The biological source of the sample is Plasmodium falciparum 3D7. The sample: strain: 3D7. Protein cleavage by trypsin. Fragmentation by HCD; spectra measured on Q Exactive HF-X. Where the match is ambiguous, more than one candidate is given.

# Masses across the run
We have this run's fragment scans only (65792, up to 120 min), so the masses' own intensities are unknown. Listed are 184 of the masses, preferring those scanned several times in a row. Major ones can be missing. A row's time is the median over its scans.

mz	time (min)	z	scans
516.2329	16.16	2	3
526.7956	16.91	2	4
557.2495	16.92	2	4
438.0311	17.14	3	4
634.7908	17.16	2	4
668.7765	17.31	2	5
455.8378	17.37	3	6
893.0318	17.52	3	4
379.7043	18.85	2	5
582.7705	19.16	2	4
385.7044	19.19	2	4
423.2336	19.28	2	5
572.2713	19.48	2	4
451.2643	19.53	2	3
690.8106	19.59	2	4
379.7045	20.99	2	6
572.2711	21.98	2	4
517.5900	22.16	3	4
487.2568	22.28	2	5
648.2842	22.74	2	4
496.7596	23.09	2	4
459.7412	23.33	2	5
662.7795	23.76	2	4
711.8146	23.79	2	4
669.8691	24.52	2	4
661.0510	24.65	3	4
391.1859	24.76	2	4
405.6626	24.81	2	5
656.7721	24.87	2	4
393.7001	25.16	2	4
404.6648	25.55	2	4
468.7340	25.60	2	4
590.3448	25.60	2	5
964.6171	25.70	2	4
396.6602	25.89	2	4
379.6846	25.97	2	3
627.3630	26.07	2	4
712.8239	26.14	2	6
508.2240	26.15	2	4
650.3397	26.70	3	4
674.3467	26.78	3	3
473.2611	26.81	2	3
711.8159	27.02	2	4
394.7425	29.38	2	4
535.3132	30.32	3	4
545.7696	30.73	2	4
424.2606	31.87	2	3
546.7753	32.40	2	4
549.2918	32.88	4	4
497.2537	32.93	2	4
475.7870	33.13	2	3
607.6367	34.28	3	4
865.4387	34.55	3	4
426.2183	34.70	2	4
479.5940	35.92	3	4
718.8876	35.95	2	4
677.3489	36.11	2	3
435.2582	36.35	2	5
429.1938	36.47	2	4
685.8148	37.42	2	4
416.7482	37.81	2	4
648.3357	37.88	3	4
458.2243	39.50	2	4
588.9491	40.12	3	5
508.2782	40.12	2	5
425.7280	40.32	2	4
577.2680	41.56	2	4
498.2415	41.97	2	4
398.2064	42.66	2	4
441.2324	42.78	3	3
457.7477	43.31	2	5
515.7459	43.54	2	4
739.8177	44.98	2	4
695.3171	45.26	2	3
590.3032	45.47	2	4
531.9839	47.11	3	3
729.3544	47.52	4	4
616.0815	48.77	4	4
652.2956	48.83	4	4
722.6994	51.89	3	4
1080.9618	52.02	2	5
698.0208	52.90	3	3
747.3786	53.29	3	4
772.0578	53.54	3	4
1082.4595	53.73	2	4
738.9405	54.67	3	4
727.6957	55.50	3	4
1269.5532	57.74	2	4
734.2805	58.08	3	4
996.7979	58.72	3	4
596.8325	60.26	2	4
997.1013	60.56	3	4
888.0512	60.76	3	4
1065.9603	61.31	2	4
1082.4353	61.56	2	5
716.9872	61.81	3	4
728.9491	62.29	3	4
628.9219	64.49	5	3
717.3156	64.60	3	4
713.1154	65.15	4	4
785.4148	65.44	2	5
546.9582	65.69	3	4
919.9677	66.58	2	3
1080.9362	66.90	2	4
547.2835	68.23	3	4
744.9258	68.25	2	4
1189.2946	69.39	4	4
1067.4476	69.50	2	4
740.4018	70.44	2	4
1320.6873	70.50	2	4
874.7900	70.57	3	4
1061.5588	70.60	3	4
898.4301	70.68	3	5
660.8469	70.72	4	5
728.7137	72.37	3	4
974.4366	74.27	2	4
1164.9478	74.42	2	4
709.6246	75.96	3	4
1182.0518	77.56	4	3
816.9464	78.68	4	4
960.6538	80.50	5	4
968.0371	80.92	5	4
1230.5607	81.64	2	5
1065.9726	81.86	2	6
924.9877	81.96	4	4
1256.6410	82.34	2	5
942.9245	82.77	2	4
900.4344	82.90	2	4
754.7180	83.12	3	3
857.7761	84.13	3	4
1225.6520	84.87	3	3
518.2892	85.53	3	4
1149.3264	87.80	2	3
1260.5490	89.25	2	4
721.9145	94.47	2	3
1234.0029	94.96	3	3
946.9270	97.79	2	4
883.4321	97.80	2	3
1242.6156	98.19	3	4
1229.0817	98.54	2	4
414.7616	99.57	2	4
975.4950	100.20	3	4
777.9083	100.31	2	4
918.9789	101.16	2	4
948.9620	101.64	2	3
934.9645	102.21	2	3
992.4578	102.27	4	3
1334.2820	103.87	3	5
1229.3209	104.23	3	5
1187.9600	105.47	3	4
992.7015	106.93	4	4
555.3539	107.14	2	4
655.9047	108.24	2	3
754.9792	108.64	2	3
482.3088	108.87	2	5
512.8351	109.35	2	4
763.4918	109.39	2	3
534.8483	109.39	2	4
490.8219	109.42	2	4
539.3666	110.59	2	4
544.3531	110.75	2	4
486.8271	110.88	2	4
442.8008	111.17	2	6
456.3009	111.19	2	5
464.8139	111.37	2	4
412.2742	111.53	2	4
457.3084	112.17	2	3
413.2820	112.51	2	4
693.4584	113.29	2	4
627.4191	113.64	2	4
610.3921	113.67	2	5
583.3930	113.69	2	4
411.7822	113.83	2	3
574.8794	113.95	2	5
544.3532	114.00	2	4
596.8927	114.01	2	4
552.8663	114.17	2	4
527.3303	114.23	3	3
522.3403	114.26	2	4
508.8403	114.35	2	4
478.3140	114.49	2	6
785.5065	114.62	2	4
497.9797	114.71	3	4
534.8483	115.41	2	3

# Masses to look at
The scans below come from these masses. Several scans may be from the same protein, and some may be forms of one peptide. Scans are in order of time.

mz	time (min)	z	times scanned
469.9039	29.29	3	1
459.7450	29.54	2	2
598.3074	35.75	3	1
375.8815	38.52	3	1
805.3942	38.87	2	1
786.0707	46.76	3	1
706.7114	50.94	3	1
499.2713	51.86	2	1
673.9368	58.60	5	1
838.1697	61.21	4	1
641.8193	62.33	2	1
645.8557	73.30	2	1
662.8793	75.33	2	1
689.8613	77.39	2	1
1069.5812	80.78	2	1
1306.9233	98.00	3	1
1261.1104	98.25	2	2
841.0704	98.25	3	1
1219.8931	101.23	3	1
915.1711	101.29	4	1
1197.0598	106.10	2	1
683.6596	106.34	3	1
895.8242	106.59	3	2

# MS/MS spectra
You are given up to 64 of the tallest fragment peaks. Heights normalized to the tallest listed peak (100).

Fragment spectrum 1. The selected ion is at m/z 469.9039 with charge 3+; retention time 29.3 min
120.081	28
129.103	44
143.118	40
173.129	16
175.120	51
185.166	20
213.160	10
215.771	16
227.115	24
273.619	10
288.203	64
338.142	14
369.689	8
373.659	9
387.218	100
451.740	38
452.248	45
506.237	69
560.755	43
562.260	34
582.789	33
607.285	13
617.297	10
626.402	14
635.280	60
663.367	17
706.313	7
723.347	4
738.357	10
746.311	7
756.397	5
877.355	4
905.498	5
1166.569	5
Call: SRFDEAREELR, probability 0.99
Protein: Small GTP-binding protein sar1 (PF3D7_0416800, Q8I1S0)
Peak annotations:
120.081,Imm-F
175.120,y1
227.115,b2-NH3
288.203,y2
387.218,y6^2+
451.740,y7^2+
506.237,b4
560.755,b9^2+
582.789,y9^2+
607.285,a5
617.297,b10^2+
635.280,b5
706.313,b6
756.397,y6-NH3

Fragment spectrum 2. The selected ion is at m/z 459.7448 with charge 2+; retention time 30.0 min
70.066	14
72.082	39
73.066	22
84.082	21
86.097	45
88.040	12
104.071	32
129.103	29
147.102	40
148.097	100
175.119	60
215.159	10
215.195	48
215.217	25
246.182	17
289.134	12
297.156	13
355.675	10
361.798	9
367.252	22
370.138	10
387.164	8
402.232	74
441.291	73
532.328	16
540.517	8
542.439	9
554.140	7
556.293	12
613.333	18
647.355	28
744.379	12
Call: DRDLIMR, probability 0.99
Protein: RNA helicase (PF3D7_1468700, Q8IKF0)
Peak annotations:
86.097,Imm-L/I
88.040,a1
175.119,y1
289.134,y2-NH3
370.138,b3-NH3
387.164,b3
402.232,y6^2+
532.328,y4
613.333,b5
647.355,y5
744.379,b6

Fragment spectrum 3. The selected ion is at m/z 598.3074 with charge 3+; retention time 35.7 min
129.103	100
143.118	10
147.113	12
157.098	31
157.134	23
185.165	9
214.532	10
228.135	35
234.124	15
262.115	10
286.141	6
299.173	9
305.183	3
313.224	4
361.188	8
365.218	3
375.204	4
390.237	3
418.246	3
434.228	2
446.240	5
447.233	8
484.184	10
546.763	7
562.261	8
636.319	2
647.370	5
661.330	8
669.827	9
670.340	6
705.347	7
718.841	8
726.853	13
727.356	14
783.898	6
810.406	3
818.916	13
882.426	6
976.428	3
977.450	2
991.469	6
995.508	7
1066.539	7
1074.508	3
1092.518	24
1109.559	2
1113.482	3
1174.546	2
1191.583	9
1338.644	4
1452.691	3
Call: GVAINFVTNDDKEKDK, probability 0.99
Protein: RNA helicase (PF3D7_1468700, Q8IKF0)
Peak annotations:
129.103,a2
147.113,y1
157.098,b2
228.135,b3
299.173,internal AIN
361.188,internal NFV
375.204,internal INF
390.237,y3
446.240,internal AINF
546.763,y9^2+
647.370,y5
661.330,y11-NH3^2+
669.827,y11^2+
726.853,y12^2+
727.356,y12^2+ 13C
810.406,y14-NH3^2+
818.916,y14^2+
991.469,y8
1074.508,y9-H2O
1092.518,y9
1174.546,y10-NH3
1191.583,y10
1338.644,y11
1452.691,y12
Probable second peptide in the scan: KAISDVFEGTK [z=2] - y3 305.183, b3 313.224, y4 434.228, y8 882.426, y9 995.508, y10 1066.539

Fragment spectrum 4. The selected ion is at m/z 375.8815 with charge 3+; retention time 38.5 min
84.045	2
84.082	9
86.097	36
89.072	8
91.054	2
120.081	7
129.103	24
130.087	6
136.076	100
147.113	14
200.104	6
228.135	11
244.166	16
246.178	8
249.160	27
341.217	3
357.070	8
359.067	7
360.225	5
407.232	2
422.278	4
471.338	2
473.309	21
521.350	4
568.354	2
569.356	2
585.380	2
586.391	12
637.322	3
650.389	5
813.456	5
Call: AQIYEVFKK, probability 0.99
Protein: RNA helicase (PF3D7_1468700, Q8IKF0)
Peak annotations:
84.045,Imm-E-H2O
84.082,Imm-K-NH3
86.097,Imm-L/I
120.081,Imm-F
129.103,y1-H2O
130.087,y1-NH3
136.076,Imm-Y
147.113,y1
200.104,b2
407.232,y6^2+
422.278,y3
521.350,y4
650.389,y5
813.456,y6

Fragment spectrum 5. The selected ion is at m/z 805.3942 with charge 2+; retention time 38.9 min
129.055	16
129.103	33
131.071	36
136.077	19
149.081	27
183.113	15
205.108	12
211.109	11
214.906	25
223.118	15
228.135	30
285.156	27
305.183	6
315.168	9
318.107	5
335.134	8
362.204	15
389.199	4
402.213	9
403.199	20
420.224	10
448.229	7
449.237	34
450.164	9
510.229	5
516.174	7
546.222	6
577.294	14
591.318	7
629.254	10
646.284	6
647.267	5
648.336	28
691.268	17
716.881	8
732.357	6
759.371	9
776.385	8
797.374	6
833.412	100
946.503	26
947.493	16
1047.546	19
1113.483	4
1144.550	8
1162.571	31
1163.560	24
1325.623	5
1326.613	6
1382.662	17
Call: LNGYDTIGQAQSGTGK, probability 0.99
Protein: RNA helicase (PF3D7_1468700, Q8IKF0)
Peak annotations:
129.103,y1-H2O
136.077,Imm-Y
211.109,b2-NH3
228.135,b2
285.156,b3
305.183,y3
335.134,internal NGY
362.204,y4
449.237,y5
450.164,internal NGYD
546.222,b5-NH3
577.294,y6
646.284,b6-H2O
647.267,b6-NH3
648.336,y7
759.371,b7-H2O
776.385,y8
833.412,y9
946.503,y10
1047.546,y11
1162.571,y12
1325.623,y13
1382.662,y14

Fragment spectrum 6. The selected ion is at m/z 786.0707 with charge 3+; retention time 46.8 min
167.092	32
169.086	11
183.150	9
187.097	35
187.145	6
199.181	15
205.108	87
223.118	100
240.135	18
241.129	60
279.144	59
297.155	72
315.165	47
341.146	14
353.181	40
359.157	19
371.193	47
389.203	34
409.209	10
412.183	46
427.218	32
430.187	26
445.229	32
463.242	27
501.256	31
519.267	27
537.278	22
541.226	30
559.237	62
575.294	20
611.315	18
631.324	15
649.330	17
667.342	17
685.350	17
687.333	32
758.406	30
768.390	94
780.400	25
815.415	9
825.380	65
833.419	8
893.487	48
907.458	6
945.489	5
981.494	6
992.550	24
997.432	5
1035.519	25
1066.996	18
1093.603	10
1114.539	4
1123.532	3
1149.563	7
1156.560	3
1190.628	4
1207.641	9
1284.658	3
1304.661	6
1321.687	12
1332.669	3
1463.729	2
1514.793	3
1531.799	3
Call: KYQEEFPINNTVINNYNKK, probability 0.90
Protein: Lysine-rich membrane-associated PHISTb protein (PF3D7_0532400, Q8I3F0)
Peak annotations:
649.330,y5-NH3
780.400,y6
825.380,b6
893.487,y7
992.550,y8
1035.519,b8
1093.603,y9
1114.539,y18^2+
1149.563,b9
1190.628,y10-NH3
1207.641,y10
1304.661,y11-NH3
1321.687,y11
1463.729,b12
1514.793,y13-NH3
1531.799,y13

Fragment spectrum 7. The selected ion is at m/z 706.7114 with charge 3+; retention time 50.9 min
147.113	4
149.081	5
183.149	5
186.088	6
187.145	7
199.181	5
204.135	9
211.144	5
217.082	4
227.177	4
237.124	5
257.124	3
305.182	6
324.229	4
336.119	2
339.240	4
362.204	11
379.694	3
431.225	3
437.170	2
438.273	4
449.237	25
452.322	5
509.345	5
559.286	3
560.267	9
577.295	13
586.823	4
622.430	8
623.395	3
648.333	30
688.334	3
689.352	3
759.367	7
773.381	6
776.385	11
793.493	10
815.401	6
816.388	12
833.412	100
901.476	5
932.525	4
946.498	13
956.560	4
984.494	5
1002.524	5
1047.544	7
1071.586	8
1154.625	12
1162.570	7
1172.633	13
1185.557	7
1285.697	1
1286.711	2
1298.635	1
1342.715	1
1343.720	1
Relative to scan 5, the neutral mass is about 508.34 Da heavier. Recurring here: scan 5's y5, y6, y7, y8, y9, y10, y11 and y12. Shifted by that mass: that scan's b3 to 793.493 (b8 here).
Call: GIKPILNGYDTIGQAQSGTGK, probability 0.99
Protein: RNA helicase (PF3D7_1468700, Q8IKF0)
Peak annotations:
147.113,y1
183.149,internal PI-CO
186.088,internal GQ
199.181,internal IL-CO
204.135,y2
211.144,internal PI
217.082,internal DT
227.177,internal IL
257.124,internal GQA
305.182,y3
324.229,internal PIL
336.119,internal GYD
339.240,internal IKP
362.204,y4
379.694,y8-H2O^2+
431.225,y5-H2O
437.170,internal GYDT
438.273,internal PILN
449.237,y5
452.322,internal IKPI
509.345,b5
559.286,y6-H2O
560.267,y6-NH3
577.295,y6
586.823,b11^2+
622.430,b6
648.333,y7
759.367,y8-NH3
776.385,y8
793.493,b8
815.401,y9-H2O
816.388,y9-NH3
833.412,y9
946.498,y10
956.560,b9
1047.544,y11
1071.586,b10
1154.625,b11-H2O
1162.570,y12
1172.633,b11

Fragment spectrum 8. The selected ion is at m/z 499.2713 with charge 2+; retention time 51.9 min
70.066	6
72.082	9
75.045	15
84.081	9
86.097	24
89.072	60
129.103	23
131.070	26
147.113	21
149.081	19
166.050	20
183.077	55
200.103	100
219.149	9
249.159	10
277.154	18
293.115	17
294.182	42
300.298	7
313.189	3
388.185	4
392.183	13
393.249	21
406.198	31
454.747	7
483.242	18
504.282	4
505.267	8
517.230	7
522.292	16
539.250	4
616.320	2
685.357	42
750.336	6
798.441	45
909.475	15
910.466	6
Relative to scan 4, this peptide measures about 128.09 Da lighter. The peaks in common include scan 4's b2 and y1. Shifted by that mass: scan 4's y3 to 294.182 (y2 here), y4 to 393.249 (y3 here), y5 to 522.292 (y4 here), y6 to 685.357 (y5 here).
Call: AQIYEVFK, probability 0.99
Protein: RNA helicase (PF3D7_1468700, Q8IKF0)
Peak annotations:
72.082,Imm-V
84.081,Imm-K-NH3
86.097,Imm-L/I
129.103,y1-H2O
147.113,y1
183.077,b2-NH3
200.103,b2
277.154,y2-NH3
293.115,internal YE
294.182,y2
313.189,b3
388.185,internal IYE-H2O
392.183,internal YEV
393.249,y3
406.198,internal IYE
454.747,y7-H2O^2+
504.282,y4-H2O
505.267,y4-NH3
522.292,y4
539.250,internal YEVF
685.357,y5
798.441,y6
909.475,y7-NH3

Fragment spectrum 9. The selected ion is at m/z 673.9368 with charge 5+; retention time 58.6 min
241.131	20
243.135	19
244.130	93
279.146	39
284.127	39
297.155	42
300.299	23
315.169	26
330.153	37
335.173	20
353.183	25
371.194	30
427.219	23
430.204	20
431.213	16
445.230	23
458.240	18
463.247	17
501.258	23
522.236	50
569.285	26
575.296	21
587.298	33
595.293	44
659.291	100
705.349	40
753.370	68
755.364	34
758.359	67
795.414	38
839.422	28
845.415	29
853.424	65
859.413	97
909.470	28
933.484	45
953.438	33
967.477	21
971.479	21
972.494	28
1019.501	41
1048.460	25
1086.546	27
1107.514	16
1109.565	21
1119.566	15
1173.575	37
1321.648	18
Call: IDKPDAASEDELRQHLNLFSNITVHNNM(+15.99)K, probability 0.90
Protein: Small GTP-binding protein sar1 (PF3D7_0416800, Q8I1S0)
Peak annotations:
284.127,internal PDA
297.155,internal SNI-H2O
315.169,internal SNI
330.153,y5^2+
430.204,y7^2+
458.240,y4-CH4SO
522.236,y4
569.285,b5
587.298,y10^2+
659.291,y5
758.359,y6
795.414,y7-CH4SO
853.424,b15^2+
859.413,y7
971.479,y25^3+
972.494,y8
1086.546,y9
1173.575,y10

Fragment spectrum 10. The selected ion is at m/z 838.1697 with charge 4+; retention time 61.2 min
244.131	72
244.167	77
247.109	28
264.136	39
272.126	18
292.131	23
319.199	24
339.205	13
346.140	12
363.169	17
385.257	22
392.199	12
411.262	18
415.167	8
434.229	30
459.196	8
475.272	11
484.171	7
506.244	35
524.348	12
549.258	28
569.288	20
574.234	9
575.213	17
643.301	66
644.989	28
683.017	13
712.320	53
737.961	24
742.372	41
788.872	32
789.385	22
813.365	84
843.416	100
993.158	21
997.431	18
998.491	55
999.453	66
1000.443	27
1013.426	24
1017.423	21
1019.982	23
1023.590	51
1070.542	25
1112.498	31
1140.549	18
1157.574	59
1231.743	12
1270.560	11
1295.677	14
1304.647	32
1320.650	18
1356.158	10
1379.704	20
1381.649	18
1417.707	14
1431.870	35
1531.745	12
Against scan 9, the neutral mass is about 16.00 Da lighter. The peaks in common include that scan's b5. Moved by the same mass: that scan's y4 to 506.244, y5 to 643.301, y6 to 742.372, y7 to 843.416, y9 to 1070.542.
Call: IDKPDAASEDELRQHLNLFSNITVHNNMK, probability 0.90
Protein: Small GTP-binding protein sar1 (PF3D7_0416800, Q8I1S0)
Peak annotations:
339.205,b3-H2O
363.169,y6-NH3^2+
392.199,y3
506.244,y4
569.288,b5
643.301,y5
644.989,b17^3+
742.372,y6
843.416,y7
998.491,y26^3+
1070.542,y9
1140.549,b20^2+
1157.574,y10
1304.647,y11
1417.707,y12
1531.745,y13

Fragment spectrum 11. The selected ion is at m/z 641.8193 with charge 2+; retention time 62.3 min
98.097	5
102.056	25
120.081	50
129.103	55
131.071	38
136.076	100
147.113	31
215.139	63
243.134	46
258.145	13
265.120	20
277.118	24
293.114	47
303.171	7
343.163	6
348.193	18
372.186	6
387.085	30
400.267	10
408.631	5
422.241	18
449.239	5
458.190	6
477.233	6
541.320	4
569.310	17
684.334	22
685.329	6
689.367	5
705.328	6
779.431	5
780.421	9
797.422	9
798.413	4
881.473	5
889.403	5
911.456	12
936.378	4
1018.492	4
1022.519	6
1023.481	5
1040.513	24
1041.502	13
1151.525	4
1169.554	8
Call: IEENIDFFQK, probability 0.99
Protein: Mitochondrial import inner membrane translocase subunit TIM44, putative (PF3D7_1125400, Q8IIA9)
Peak annotations:
102.056,Imm-E
120.081,Imm-F
129.103,y1-H2O
147.113,y1
215.139,a2
243.134,b2
258.145,y2-NH3
343.163,internal NID
422.241,y3
569.310,y4
684.334,y5
797.422,y6
911.456,y7
1023.481,y8-NH3
1040.513,y8
1169.554,y9

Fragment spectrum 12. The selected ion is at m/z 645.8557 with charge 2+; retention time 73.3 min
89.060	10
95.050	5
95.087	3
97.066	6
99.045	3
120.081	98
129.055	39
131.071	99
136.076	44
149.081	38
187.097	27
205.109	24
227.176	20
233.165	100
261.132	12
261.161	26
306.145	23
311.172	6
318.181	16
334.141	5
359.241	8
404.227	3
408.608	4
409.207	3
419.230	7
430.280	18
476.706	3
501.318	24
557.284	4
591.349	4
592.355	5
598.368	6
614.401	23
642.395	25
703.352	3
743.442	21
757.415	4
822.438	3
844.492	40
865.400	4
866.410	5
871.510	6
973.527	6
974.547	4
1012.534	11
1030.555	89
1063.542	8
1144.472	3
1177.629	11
Call: LFGETELAAALR, probability 0.99
Protein: Mitochondrial import inner membrane translocase subunit TIM44, putative (PF3D7_1125400, Q8IIA9)
Peak annotations:
120.081,Imm-F
233.165,a2
261.161,b2
318.181,b3
334.141,internal FGE
359.241,y3
430.280,y4
501.318,y5
614.401,y6
743.442,y7
844.492,y8
973.527,y9
1030.555,y10
1177.629,y11

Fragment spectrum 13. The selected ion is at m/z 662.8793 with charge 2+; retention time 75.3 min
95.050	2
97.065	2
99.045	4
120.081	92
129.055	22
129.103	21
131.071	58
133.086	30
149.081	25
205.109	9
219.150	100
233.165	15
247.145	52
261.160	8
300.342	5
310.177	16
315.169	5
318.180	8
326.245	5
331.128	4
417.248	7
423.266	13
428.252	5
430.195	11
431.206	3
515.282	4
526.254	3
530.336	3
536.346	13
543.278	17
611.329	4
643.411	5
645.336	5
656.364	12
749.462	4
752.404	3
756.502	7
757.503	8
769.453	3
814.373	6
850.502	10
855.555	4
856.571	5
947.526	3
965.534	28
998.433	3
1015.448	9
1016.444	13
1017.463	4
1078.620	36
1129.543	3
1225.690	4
Call: VFLDTNVLIYK, probability 0.99
Protein: Mitochondrial import inner membrane translocase subunit TIM44, putative (PF3D7_1125400, Q8IIA9)
Peak annotations:
120.081,Imm-F
129.103,y1-H2O
219.150,a2
233.165,internal FL-CO
247.145,b2
261.160,internal FL
310.177,y2
315.169,internal TNV
326.245,internal VLI
331.128,internal DTN
417.248,y7-NH3^2+
423.266,y3
428.252,internal TNVL
430.195,internal DTNV
536.346,y4
749.462,y6
850.502,y7
947.526,y8-H2O
965.534,y8
1078.620,y9
1225.690,y10

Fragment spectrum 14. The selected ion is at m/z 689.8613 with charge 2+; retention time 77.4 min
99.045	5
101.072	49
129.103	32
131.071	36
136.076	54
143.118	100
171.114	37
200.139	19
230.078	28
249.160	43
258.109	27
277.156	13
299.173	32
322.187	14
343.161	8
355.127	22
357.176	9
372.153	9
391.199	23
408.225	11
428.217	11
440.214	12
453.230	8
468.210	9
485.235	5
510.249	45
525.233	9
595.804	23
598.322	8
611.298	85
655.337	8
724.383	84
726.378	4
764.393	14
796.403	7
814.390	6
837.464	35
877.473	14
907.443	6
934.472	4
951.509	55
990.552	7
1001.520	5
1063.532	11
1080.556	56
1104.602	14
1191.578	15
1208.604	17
Call: GIQENLLTGMFR, probability 0.99
Protein: Circumsporozoite protein (PF3D7_0220000, O96275)
Peak annotations:
101.072,Imm-Q
143.118,a2
171.114,b2
258.109,internal QE
299.173,b3
322.187,y2
357.176,internal ENL
372.153,internal QEN
428.217,b4
453.230,y3
485.235,internal IQEN
510.249,y4
525.233,b5-NH3
595.804,y10-H2O^2+
611.298,y5
655.337,b6
724.383,y6
837.464,y7
934.472,y8-NH3
951.509,y8
1063.532,y9-NH3
1080.556,y9
1191.578,y10-NH3
1208.604,y10

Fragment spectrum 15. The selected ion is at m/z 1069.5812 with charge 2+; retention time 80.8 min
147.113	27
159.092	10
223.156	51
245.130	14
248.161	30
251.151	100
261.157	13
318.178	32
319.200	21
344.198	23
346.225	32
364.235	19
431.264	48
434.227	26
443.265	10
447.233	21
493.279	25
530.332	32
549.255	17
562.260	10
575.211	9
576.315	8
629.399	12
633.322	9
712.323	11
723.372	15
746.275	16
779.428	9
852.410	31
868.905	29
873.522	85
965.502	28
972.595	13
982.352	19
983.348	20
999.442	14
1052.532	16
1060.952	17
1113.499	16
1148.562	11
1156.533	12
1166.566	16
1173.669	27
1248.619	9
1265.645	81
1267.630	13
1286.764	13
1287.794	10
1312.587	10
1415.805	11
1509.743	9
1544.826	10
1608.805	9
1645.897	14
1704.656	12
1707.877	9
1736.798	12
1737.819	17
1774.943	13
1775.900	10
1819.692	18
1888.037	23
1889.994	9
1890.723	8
Call: HLLETEELSNVPFVVLGNK, probability 0.99
Protein: Small GTP-binding protein sar1 (PF3D7_0416800, Q8I1S0)
Peak annotations:
147.113,y1
223.156,a2
245.130,internal PF
251.151,b2
261.157,y2
318.178,y3
344.198,internal VPF
346.225,b3-H2O
364.235,b3
431.264,y4
443.265,internal VPFV
493.279,b4
530.332,y5
576.315,b5-H2O
629.399,y6
633.322,b11^2+
723.372,b6
852.410,b7
873.522,y8
965.502,b8
972.595,y9
1052.532,b9
1148.562,b10-H2O
1166.566,b10
1173.669,y11
1248.619,b11-NH3
1265.645,b11
1286.764,y12
1415.805,y13
1509.743,b13
1544.826,y14
1608.805,b14
1645.897,y15
1707.877,b15
1774.943,y16
1888.037,y17

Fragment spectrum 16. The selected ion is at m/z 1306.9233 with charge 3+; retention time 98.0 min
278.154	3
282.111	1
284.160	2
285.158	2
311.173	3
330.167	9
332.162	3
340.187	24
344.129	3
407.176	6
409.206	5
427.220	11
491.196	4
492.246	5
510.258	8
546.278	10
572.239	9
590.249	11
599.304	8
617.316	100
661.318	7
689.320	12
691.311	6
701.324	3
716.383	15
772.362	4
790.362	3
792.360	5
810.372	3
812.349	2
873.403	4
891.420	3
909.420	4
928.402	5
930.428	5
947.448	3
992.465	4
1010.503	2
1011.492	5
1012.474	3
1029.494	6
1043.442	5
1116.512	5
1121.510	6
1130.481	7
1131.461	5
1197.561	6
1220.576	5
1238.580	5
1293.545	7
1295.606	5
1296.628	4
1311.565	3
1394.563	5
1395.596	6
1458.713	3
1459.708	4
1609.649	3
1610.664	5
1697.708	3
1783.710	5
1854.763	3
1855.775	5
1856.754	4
Call: FIYYNPNVQGVYPDMFIASSSQTYSDGSEYDVMK with an M+3 precursor, probability 0.70 or FIYYNPN(+0.98)VQGVYPDMFIASSSQTYSDGSEYDVMK with an M+2 precursor, probability 0.15 or FIYYNPNVQ(+0.98)GVYPDMFIASSSQTYSDGSEYDVMK with an M+2 precursor, probability 0.05
Protein: Lysine-rich membrane-associated PHISTb protein (PF3D7_0532400, Q8I3F0)
Peak annotations, assuming the first:
278.154,y2
492.246,y4
701.324,b5
928.402,y8
1011.492,b8
1043.442,y9
1130.481,y10
1293.545,y11
1394.563,y12
1458.713,b12
1459.708,b12 13C
1609.649,y14
1610.664,y14 13C
1783.710,y16
1854.763,y17
1855.775,y17 13C

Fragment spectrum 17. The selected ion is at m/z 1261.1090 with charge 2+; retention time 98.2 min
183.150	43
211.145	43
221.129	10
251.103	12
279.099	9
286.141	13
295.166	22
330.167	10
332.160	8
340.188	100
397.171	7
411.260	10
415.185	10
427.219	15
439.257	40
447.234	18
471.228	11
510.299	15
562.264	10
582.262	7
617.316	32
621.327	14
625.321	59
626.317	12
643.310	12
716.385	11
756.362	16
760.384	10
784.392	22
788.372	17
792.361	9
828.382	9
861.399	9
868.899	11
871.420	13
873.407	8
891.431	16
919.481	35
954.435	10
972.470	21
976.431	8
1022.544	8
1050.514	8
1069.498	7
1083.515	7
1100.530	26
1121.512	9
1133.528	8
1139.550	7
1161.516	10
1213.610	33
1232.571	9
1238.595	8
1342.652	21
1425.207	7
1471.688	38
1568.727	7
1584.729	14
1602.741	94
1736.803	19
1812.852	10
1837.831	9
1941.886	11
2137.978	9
Call: KIESYYSTQIEEMPLEVADYL, probability 0.99
Protein: RNA helicase (PF3D7_1468700, Q8IKF0)
Peak annotations:
286.141,internal VAD
295.166,y2
330.167,internal IES
340.188,internal PLE
415.185,internal EVAD
439.257,internal PLEV
471.228,internal EMPL
621.327,b5
625.321,internal PLEVAD
784.392,b6
871.420,b7
919.481,y8
972.470,b8
1050.514,y9
1083.515,b9-NH3
1100.530,b9
1213.610,b10
1342.652,b11
1471.688,b12
1584.729,b13-H2O
1602.741,b13
1812.852,b15
1941.886,b16

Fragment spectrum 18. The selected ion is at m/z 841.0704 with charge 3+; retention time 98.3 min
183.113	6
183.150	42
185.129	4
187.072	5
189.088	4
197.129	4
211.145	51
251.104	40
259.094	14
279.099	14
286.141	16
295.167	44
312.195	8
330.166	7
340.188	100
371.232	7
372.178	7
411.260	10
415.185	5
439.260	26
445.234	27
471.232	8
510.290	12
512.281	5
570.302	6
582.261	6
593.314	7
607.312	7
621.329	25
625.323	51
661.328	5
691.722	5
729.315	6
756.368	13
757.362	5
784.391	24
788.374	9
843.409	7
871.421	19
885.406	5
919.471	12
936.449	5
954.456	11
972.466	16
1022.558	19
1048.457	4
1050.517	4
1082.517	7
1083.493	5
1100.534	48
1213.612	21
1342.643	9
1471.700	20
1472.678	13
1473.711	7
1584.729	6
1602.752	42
The same neutral mass as scan 17, at another charge and at about the same time. Recurring here: scan 17's b9, b10, b11, b12, b13, y2, y8 and y9.
Call: KIESYYSTQIEEMPLEVADYL, probability 0.99
Protein: RNA helicase (PF3D7_1468700, Q8IKF0)
Peak annotations:
286.141,internal VAD
295.167,y2
330.166,internal IES
340.188,internal PLE
371.232,b3
372.178,internal IEE
415.185,internal EVAD
439.260,internal PLEV
471.232,internal EMPL
510.290,internal PLEVA
607.312,b10^2+
621.329,b5
625.323,internal PLEVAD
784.391,b6
871.421,b7
919.471,y8
954.456,b8-H2O
972.466,b8
1050.517,y9
1082.517,b9-H2O
1083.493,b9-NH3
1100.534,b9
1213.612,b10
1342.643,b11
1471.700,b12
1584.729,b13-H2O
1602.752,b13

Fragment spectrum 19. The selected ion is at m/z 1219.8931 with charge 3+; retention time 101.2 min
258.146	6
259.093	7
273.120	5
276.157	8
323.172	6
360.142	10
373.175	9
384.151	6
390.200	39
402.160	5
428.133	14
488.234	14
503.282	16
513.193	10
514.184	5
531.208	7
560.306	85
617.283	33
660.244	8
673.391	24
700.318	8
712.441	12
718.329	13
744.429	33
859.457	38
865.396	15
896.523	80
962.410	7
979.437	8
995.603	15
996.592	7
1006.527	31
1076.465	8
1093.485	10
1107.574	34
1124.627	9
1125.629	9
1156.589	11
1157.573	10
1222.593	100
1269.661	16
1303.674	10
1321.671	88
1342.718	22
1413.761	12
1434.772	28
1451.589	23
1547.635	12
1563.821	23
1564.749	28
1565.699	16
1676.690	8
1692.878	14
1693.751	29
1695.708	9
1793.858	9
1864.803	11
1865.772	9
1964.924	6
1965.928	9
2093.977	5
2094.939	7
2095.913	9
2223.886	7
Call: (+42.01)-STKEETFNNENDIEGNTEEIVDTFDALGLNEK, probability 0.95
Protein: RNA helicase (PF3D7_1468700, Q8IKF0)
Peak annotations:
258.146,y2-H2O
259.093,internal EE
273.120,internal GNT
276.157,y2
360.142,internal EET
373.175,y3-NH3
390.200,y3
488.234,b4
503.282,y4
560.306,y5
617.283,b5
673.391,y6
700.318,b6-H2O
718.329,b6
744.429,y7
859.457,y8
865.396,b7
962.410,b8-NH3
979.437,b8
1006.527,y9
1076.465,b9-NH3
1093.485,b9
1107.574,y10
1222.593,y11
1303.674,y12-H2O
1321.671,y12
1434.772,y13
1451.589,b12
1547.635,b13-NH3
1563.821,y14
1676.690,b14-NH3
1693.751,b14
1793.858,y16
1864.803,b16
1964.924,y18
1965.928,y18 13C
2093.977,y19
2223.886,b19

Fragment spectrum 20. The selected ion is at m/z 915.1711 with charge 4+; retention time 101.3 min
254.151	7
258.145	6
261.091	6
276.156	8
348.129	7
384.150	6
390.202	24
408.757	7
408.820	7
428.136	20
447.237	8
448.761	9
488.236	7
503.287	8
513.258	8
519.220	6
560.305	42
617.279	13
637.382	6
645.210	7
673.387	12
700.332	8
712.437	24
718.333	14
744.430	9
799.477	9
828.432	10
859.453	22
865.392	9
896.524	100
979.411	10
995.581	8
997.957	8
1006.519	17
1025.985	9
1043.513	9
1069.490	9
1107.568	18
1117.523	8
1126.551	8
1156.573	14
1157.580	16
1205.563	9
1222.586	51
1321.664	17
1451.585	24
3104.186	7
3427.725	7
Same neutral mass as scan 19, in a different charge state and at about the same time. Shared peaks include that scan's y5, y6, y7, y8, y9, y10, y11 and y12.
Call: (+42.01)-STKEETFNNENDIEGNTEEIVDTFDALGLNEK, probability 0.99
Protein: RNA helicase (PF3D7_1468700, Q8IKF0)
Peak annotations:
258.145,y2-H2O
276.156,y2
390.202,y3
488.236,b4
503.287,y4
560.305,y5
617.279,b5
673.387,y6
718.333,b6
744.430,y7
859.453,y8
865.392,b7
1006.519,y9
1107.568,y10
1205.563,y11-NH3
1222.586,y11
1321.664,y12
1451.585,b12

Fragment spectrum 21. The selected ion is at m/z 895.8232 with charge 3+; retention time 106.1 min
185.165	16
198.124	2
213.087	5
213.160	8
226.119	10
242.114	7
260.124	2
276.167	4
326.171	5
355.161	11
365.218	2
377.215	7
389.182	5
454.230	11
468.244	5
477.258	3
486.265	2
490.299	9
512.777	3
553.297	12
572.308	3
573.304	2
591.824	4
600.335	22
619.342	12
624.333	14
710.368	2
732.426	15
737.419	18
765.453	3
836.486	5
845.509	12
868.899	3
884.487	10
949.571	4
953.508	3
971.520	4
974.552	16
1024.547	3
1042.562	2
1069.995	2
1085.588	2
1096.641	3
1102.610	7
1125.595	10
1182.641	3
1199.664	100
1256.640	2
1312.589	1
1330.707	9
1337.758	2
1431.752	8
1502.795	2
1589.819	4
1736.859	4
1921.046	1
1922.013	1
Call: LVPDIQVALFSATMPQEILELTTR, probability 0.98
Protein: RNA helicase (PF3D7_1468700, Q8IKF0)
Peak annotations:
185.165,a2
198.124,internal PQ-CO
213.087,internal PD
213.160,b2
226.119,internal PQ
242.114,internal SAT-H2O
260.124,internal SAT
276.167,y2
326.171,internal PDI
355.161,internal PQE
377.215,y3
454.230,internal PDIQ
468.244,internal PQEI
490.299,y4
553.297,internal PDIQV
591.824,y10-NH3^2+
600.335,y10^2+
619.342,y5
624.333,internal PDIQVA
710.368,internal PQEILE
732.426,y6
765.453,b7
836.486,b8
845.509,y7
949.571,b9
974.552,y8
1085.588,y9-NH3
1096.641,b10
1102.610,y9
1182.641,y10-NH3
1199.664,y10
1330.707,y11
1337.758,b13-H2O
1431.752,y12
1502.795,y13
1589.819,y14

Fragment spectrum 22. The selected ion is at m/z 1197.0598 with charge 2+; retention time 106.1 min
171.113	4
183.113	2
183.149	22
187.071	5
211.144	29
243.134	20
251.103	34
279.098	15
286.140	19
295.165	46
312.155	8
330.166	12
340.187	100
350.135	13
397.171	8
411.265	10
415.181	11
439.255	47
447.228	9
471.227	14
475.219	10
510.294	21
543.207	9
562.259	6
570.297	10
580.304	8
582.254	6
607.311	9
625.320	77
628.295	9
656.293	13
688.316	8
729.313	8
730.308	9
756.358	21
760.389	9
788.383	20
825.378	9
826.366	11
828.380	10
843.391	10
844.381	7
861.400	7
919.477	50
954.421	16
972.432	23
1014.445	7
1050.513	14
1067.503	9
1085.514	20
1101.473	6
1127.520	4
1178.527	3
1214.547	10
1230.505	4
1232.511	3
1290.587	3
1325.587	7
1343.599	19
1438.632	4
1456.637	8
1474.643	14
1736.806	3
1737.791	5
Compared with scan 18, this peptide measures about 128.08 Da lighter. The peaks in common include that scan's y2, y8 and y9. Shifted by that mass: scan 18's b6 to 656.293 (b5 here), b9 to 972.432 (b8 here), b10 to 1085.514 (b9 here), b11 to 1214.547 (b10 here), b12 to 1343.599 (b11 here).
Call: IESYYSTQIEEMPLEVADYL, probability 0.99
Protein: RNA helicase (PF3D7_1468700, Q8IKF0)
Peak annotations:
243.134,b2
286.140,internal VAD
295.165,y2
312.155,b3-H2O
330.166,b3
340.187,internal PLE
350.135,internal ADY
415.181,internal EVAD
439.255,internal PLEV
471.227,internal EMPL
475.219,b4-H2O
510.294,internal PLEVA
543.207,internal ESYY
625.320,internal PLEVAD
628.295,a5
656.293,b5
826.366,b7-H2O
919.477,y8
954.421,b8-H2O
972.432,b8
1050.513,y9
1067.503,b9-H2O
1085.514,b9
1214.547,b10
1290.587,y11-H2O
1325.587,b11-H2O
1343.599,b11
1456.637,b12-H2O
1474.643,b12

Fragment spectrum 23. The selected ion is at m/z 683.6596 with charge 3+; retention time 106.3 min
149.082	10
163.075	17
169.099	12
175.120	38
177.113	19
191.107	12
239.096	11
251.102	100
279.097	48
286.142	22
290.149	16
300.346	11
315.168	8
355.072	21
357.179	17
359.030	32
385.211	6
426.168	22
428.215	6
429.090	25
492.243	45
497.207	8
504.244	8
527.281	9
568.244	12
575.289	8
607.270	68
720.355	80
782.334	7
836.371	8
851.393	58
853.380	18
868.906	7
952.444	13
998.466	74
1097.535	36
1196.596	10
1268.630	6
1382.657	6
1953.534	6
Call: DYFAAVDAVVFMIDTTDR, probability 0.99
Protein: Small GTP-binding protein sar1 (PF3D7_0416800, Q8I1S0)
Peak annotations:
175.120,y1
251.102,a2
279.097,b2
286.142,internal AVD
290.149,y2
357.179,internal AAVD
385.211,internal VDAV
426.168,b3
492.243,y4
497.207,b4
568.244,b5
607.270,y5
720.355,y6
782.334,b7
851.393,y7
853.380,b8
952.444,b9
998.466,y8
1097.535,y9
1196.596,y10
1382.657,y12

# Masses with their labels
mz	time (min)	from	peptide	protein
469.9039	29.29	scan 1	SRFDEAREELR	Small GTP-binding protein sar1 (Q8I1S0)
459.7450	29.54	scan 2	DRDLIMR	RNA helicase (Q8IKF0)
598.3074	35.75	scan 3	GVAINFVTNDDKEKDK	RNA helicase (Q8IKF0)
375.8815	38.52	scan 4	AQIYEVFKK	RNA helicase (Q8IKF0)
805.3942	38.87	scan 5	LNGYDTIGQAQSGTGK	RNA helicase (Q8IKF0)
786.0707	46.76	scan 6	KYQEEFPINNTVINNYNKK	Lysine-rich membrane-associated PHISTb protein (Q8I3F0)
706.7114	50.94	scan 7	GIKPILNGYDTIGQAQSGTGK	RNA helicase (Q8IKF0)
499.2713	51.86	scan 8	AQIYEVFK	RNA helicase (Q8IKF0)
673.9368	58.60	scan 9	IDKPDAASEDELRQHLNLFSNITVHNNM(+15.99)K	Small GTP-binding protein sar1 (Q8I1S0)
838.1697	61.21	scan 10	IDKPDAASEDELRQHLNLFSNITVHNNMK	Small GTP-binding protein sar1 (Q8I1S0)
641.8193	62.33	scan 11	IEENIDFFQK	Mitochondrial import inner membrane translocase subunit TIM44, putative (Q8IIA9)
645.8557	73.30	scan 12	LFGETELAAALR	Mitochondrial import inner membrane translocase subunit TIM44, putative (Q8IIA9)
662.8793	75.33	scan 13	VFLDTNVLIYK	Mitochondrial import inner membrane translocase subunit TIM44, putative (Q8IIA9)
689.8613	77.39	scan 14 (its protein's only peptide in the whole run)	GIQENLLTGMFR	Circumsporozoite protein (O96275) (rests on one peptide)
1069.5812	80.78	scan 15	HLLETEELSNVPFVVLGNK	Small GTP-binding protein sar1 (Q8I1S0)
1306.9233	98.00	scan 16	FIYYNPNVQGVYPDMFIASSSQTYSDGSEYDVMK with an M+3 precursor (uncertain)	Lysine-rich membrane-associated PHISTb protein (Q8I3F0)
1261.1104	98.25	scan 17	KIESYYSTQIEEMPLEVADYL	RNA helicase (Q8IKF0)
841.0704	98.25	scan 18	KIESYYSTQIEEMPLEVADYL	RNA helicase (Q8IKF0)
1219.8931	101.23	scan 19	(+42.01)-STKEETFNNENDIEGNTEEIVDTFDALGLNEK	RNA helicase (Q8IKF0)
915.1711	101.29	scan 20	(+42.01)-STKEETFNNENDIEGNTEEIVDTFDALGLNEK	RNA helicase (Q8IKF0)
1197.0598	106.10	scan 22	IESYYSTQIEEMPLEVADYL	RNA helicase (Q8IKF0)
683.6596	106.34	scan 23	DYFAAVDAVVFMIDTTDR	Small GTP-binding protein sar1 (Q8I1S0)
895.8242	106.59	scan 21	LVPDIQVALFSATMPQEILELTTR	RNA helicase (Q8IKF0)

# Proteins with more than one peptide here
- Scans 1, 9, 10, 15 and 23: 4 peptides of Small GTP-binding protein sar1 (PF3D7_0416800, Q8I1S0). These scans cover residues 83-159 of its 192 residues.
- Scans 2, 3, 4, 5, 7, 8, 17, 18, 19, 20, 21 and 22: 10 peptides of RNA helicase (PF3D7_1468700, Q8IKF0). These scans cover residues 2-33, 53-73, 184-216, 300-306, 360-375 and 378-398 of its 398 residues.
- Scans 6 and 16: 2 peptides of Lysine-rich membrane-associated PHISTb protein (PF3D7_0532400, Q8I3F0). These scans cover residues 93-126 and 207-225 of its 528 residues.
- Scans 11, 12 and 13: 3 peptides of Mitochondrial import inner membrane translocase subunit TIM44, putative (PF3D7_1125400, Q8IIA9). These scans cover residues 108-117, 305-316 and 378-388 of its 470 residues.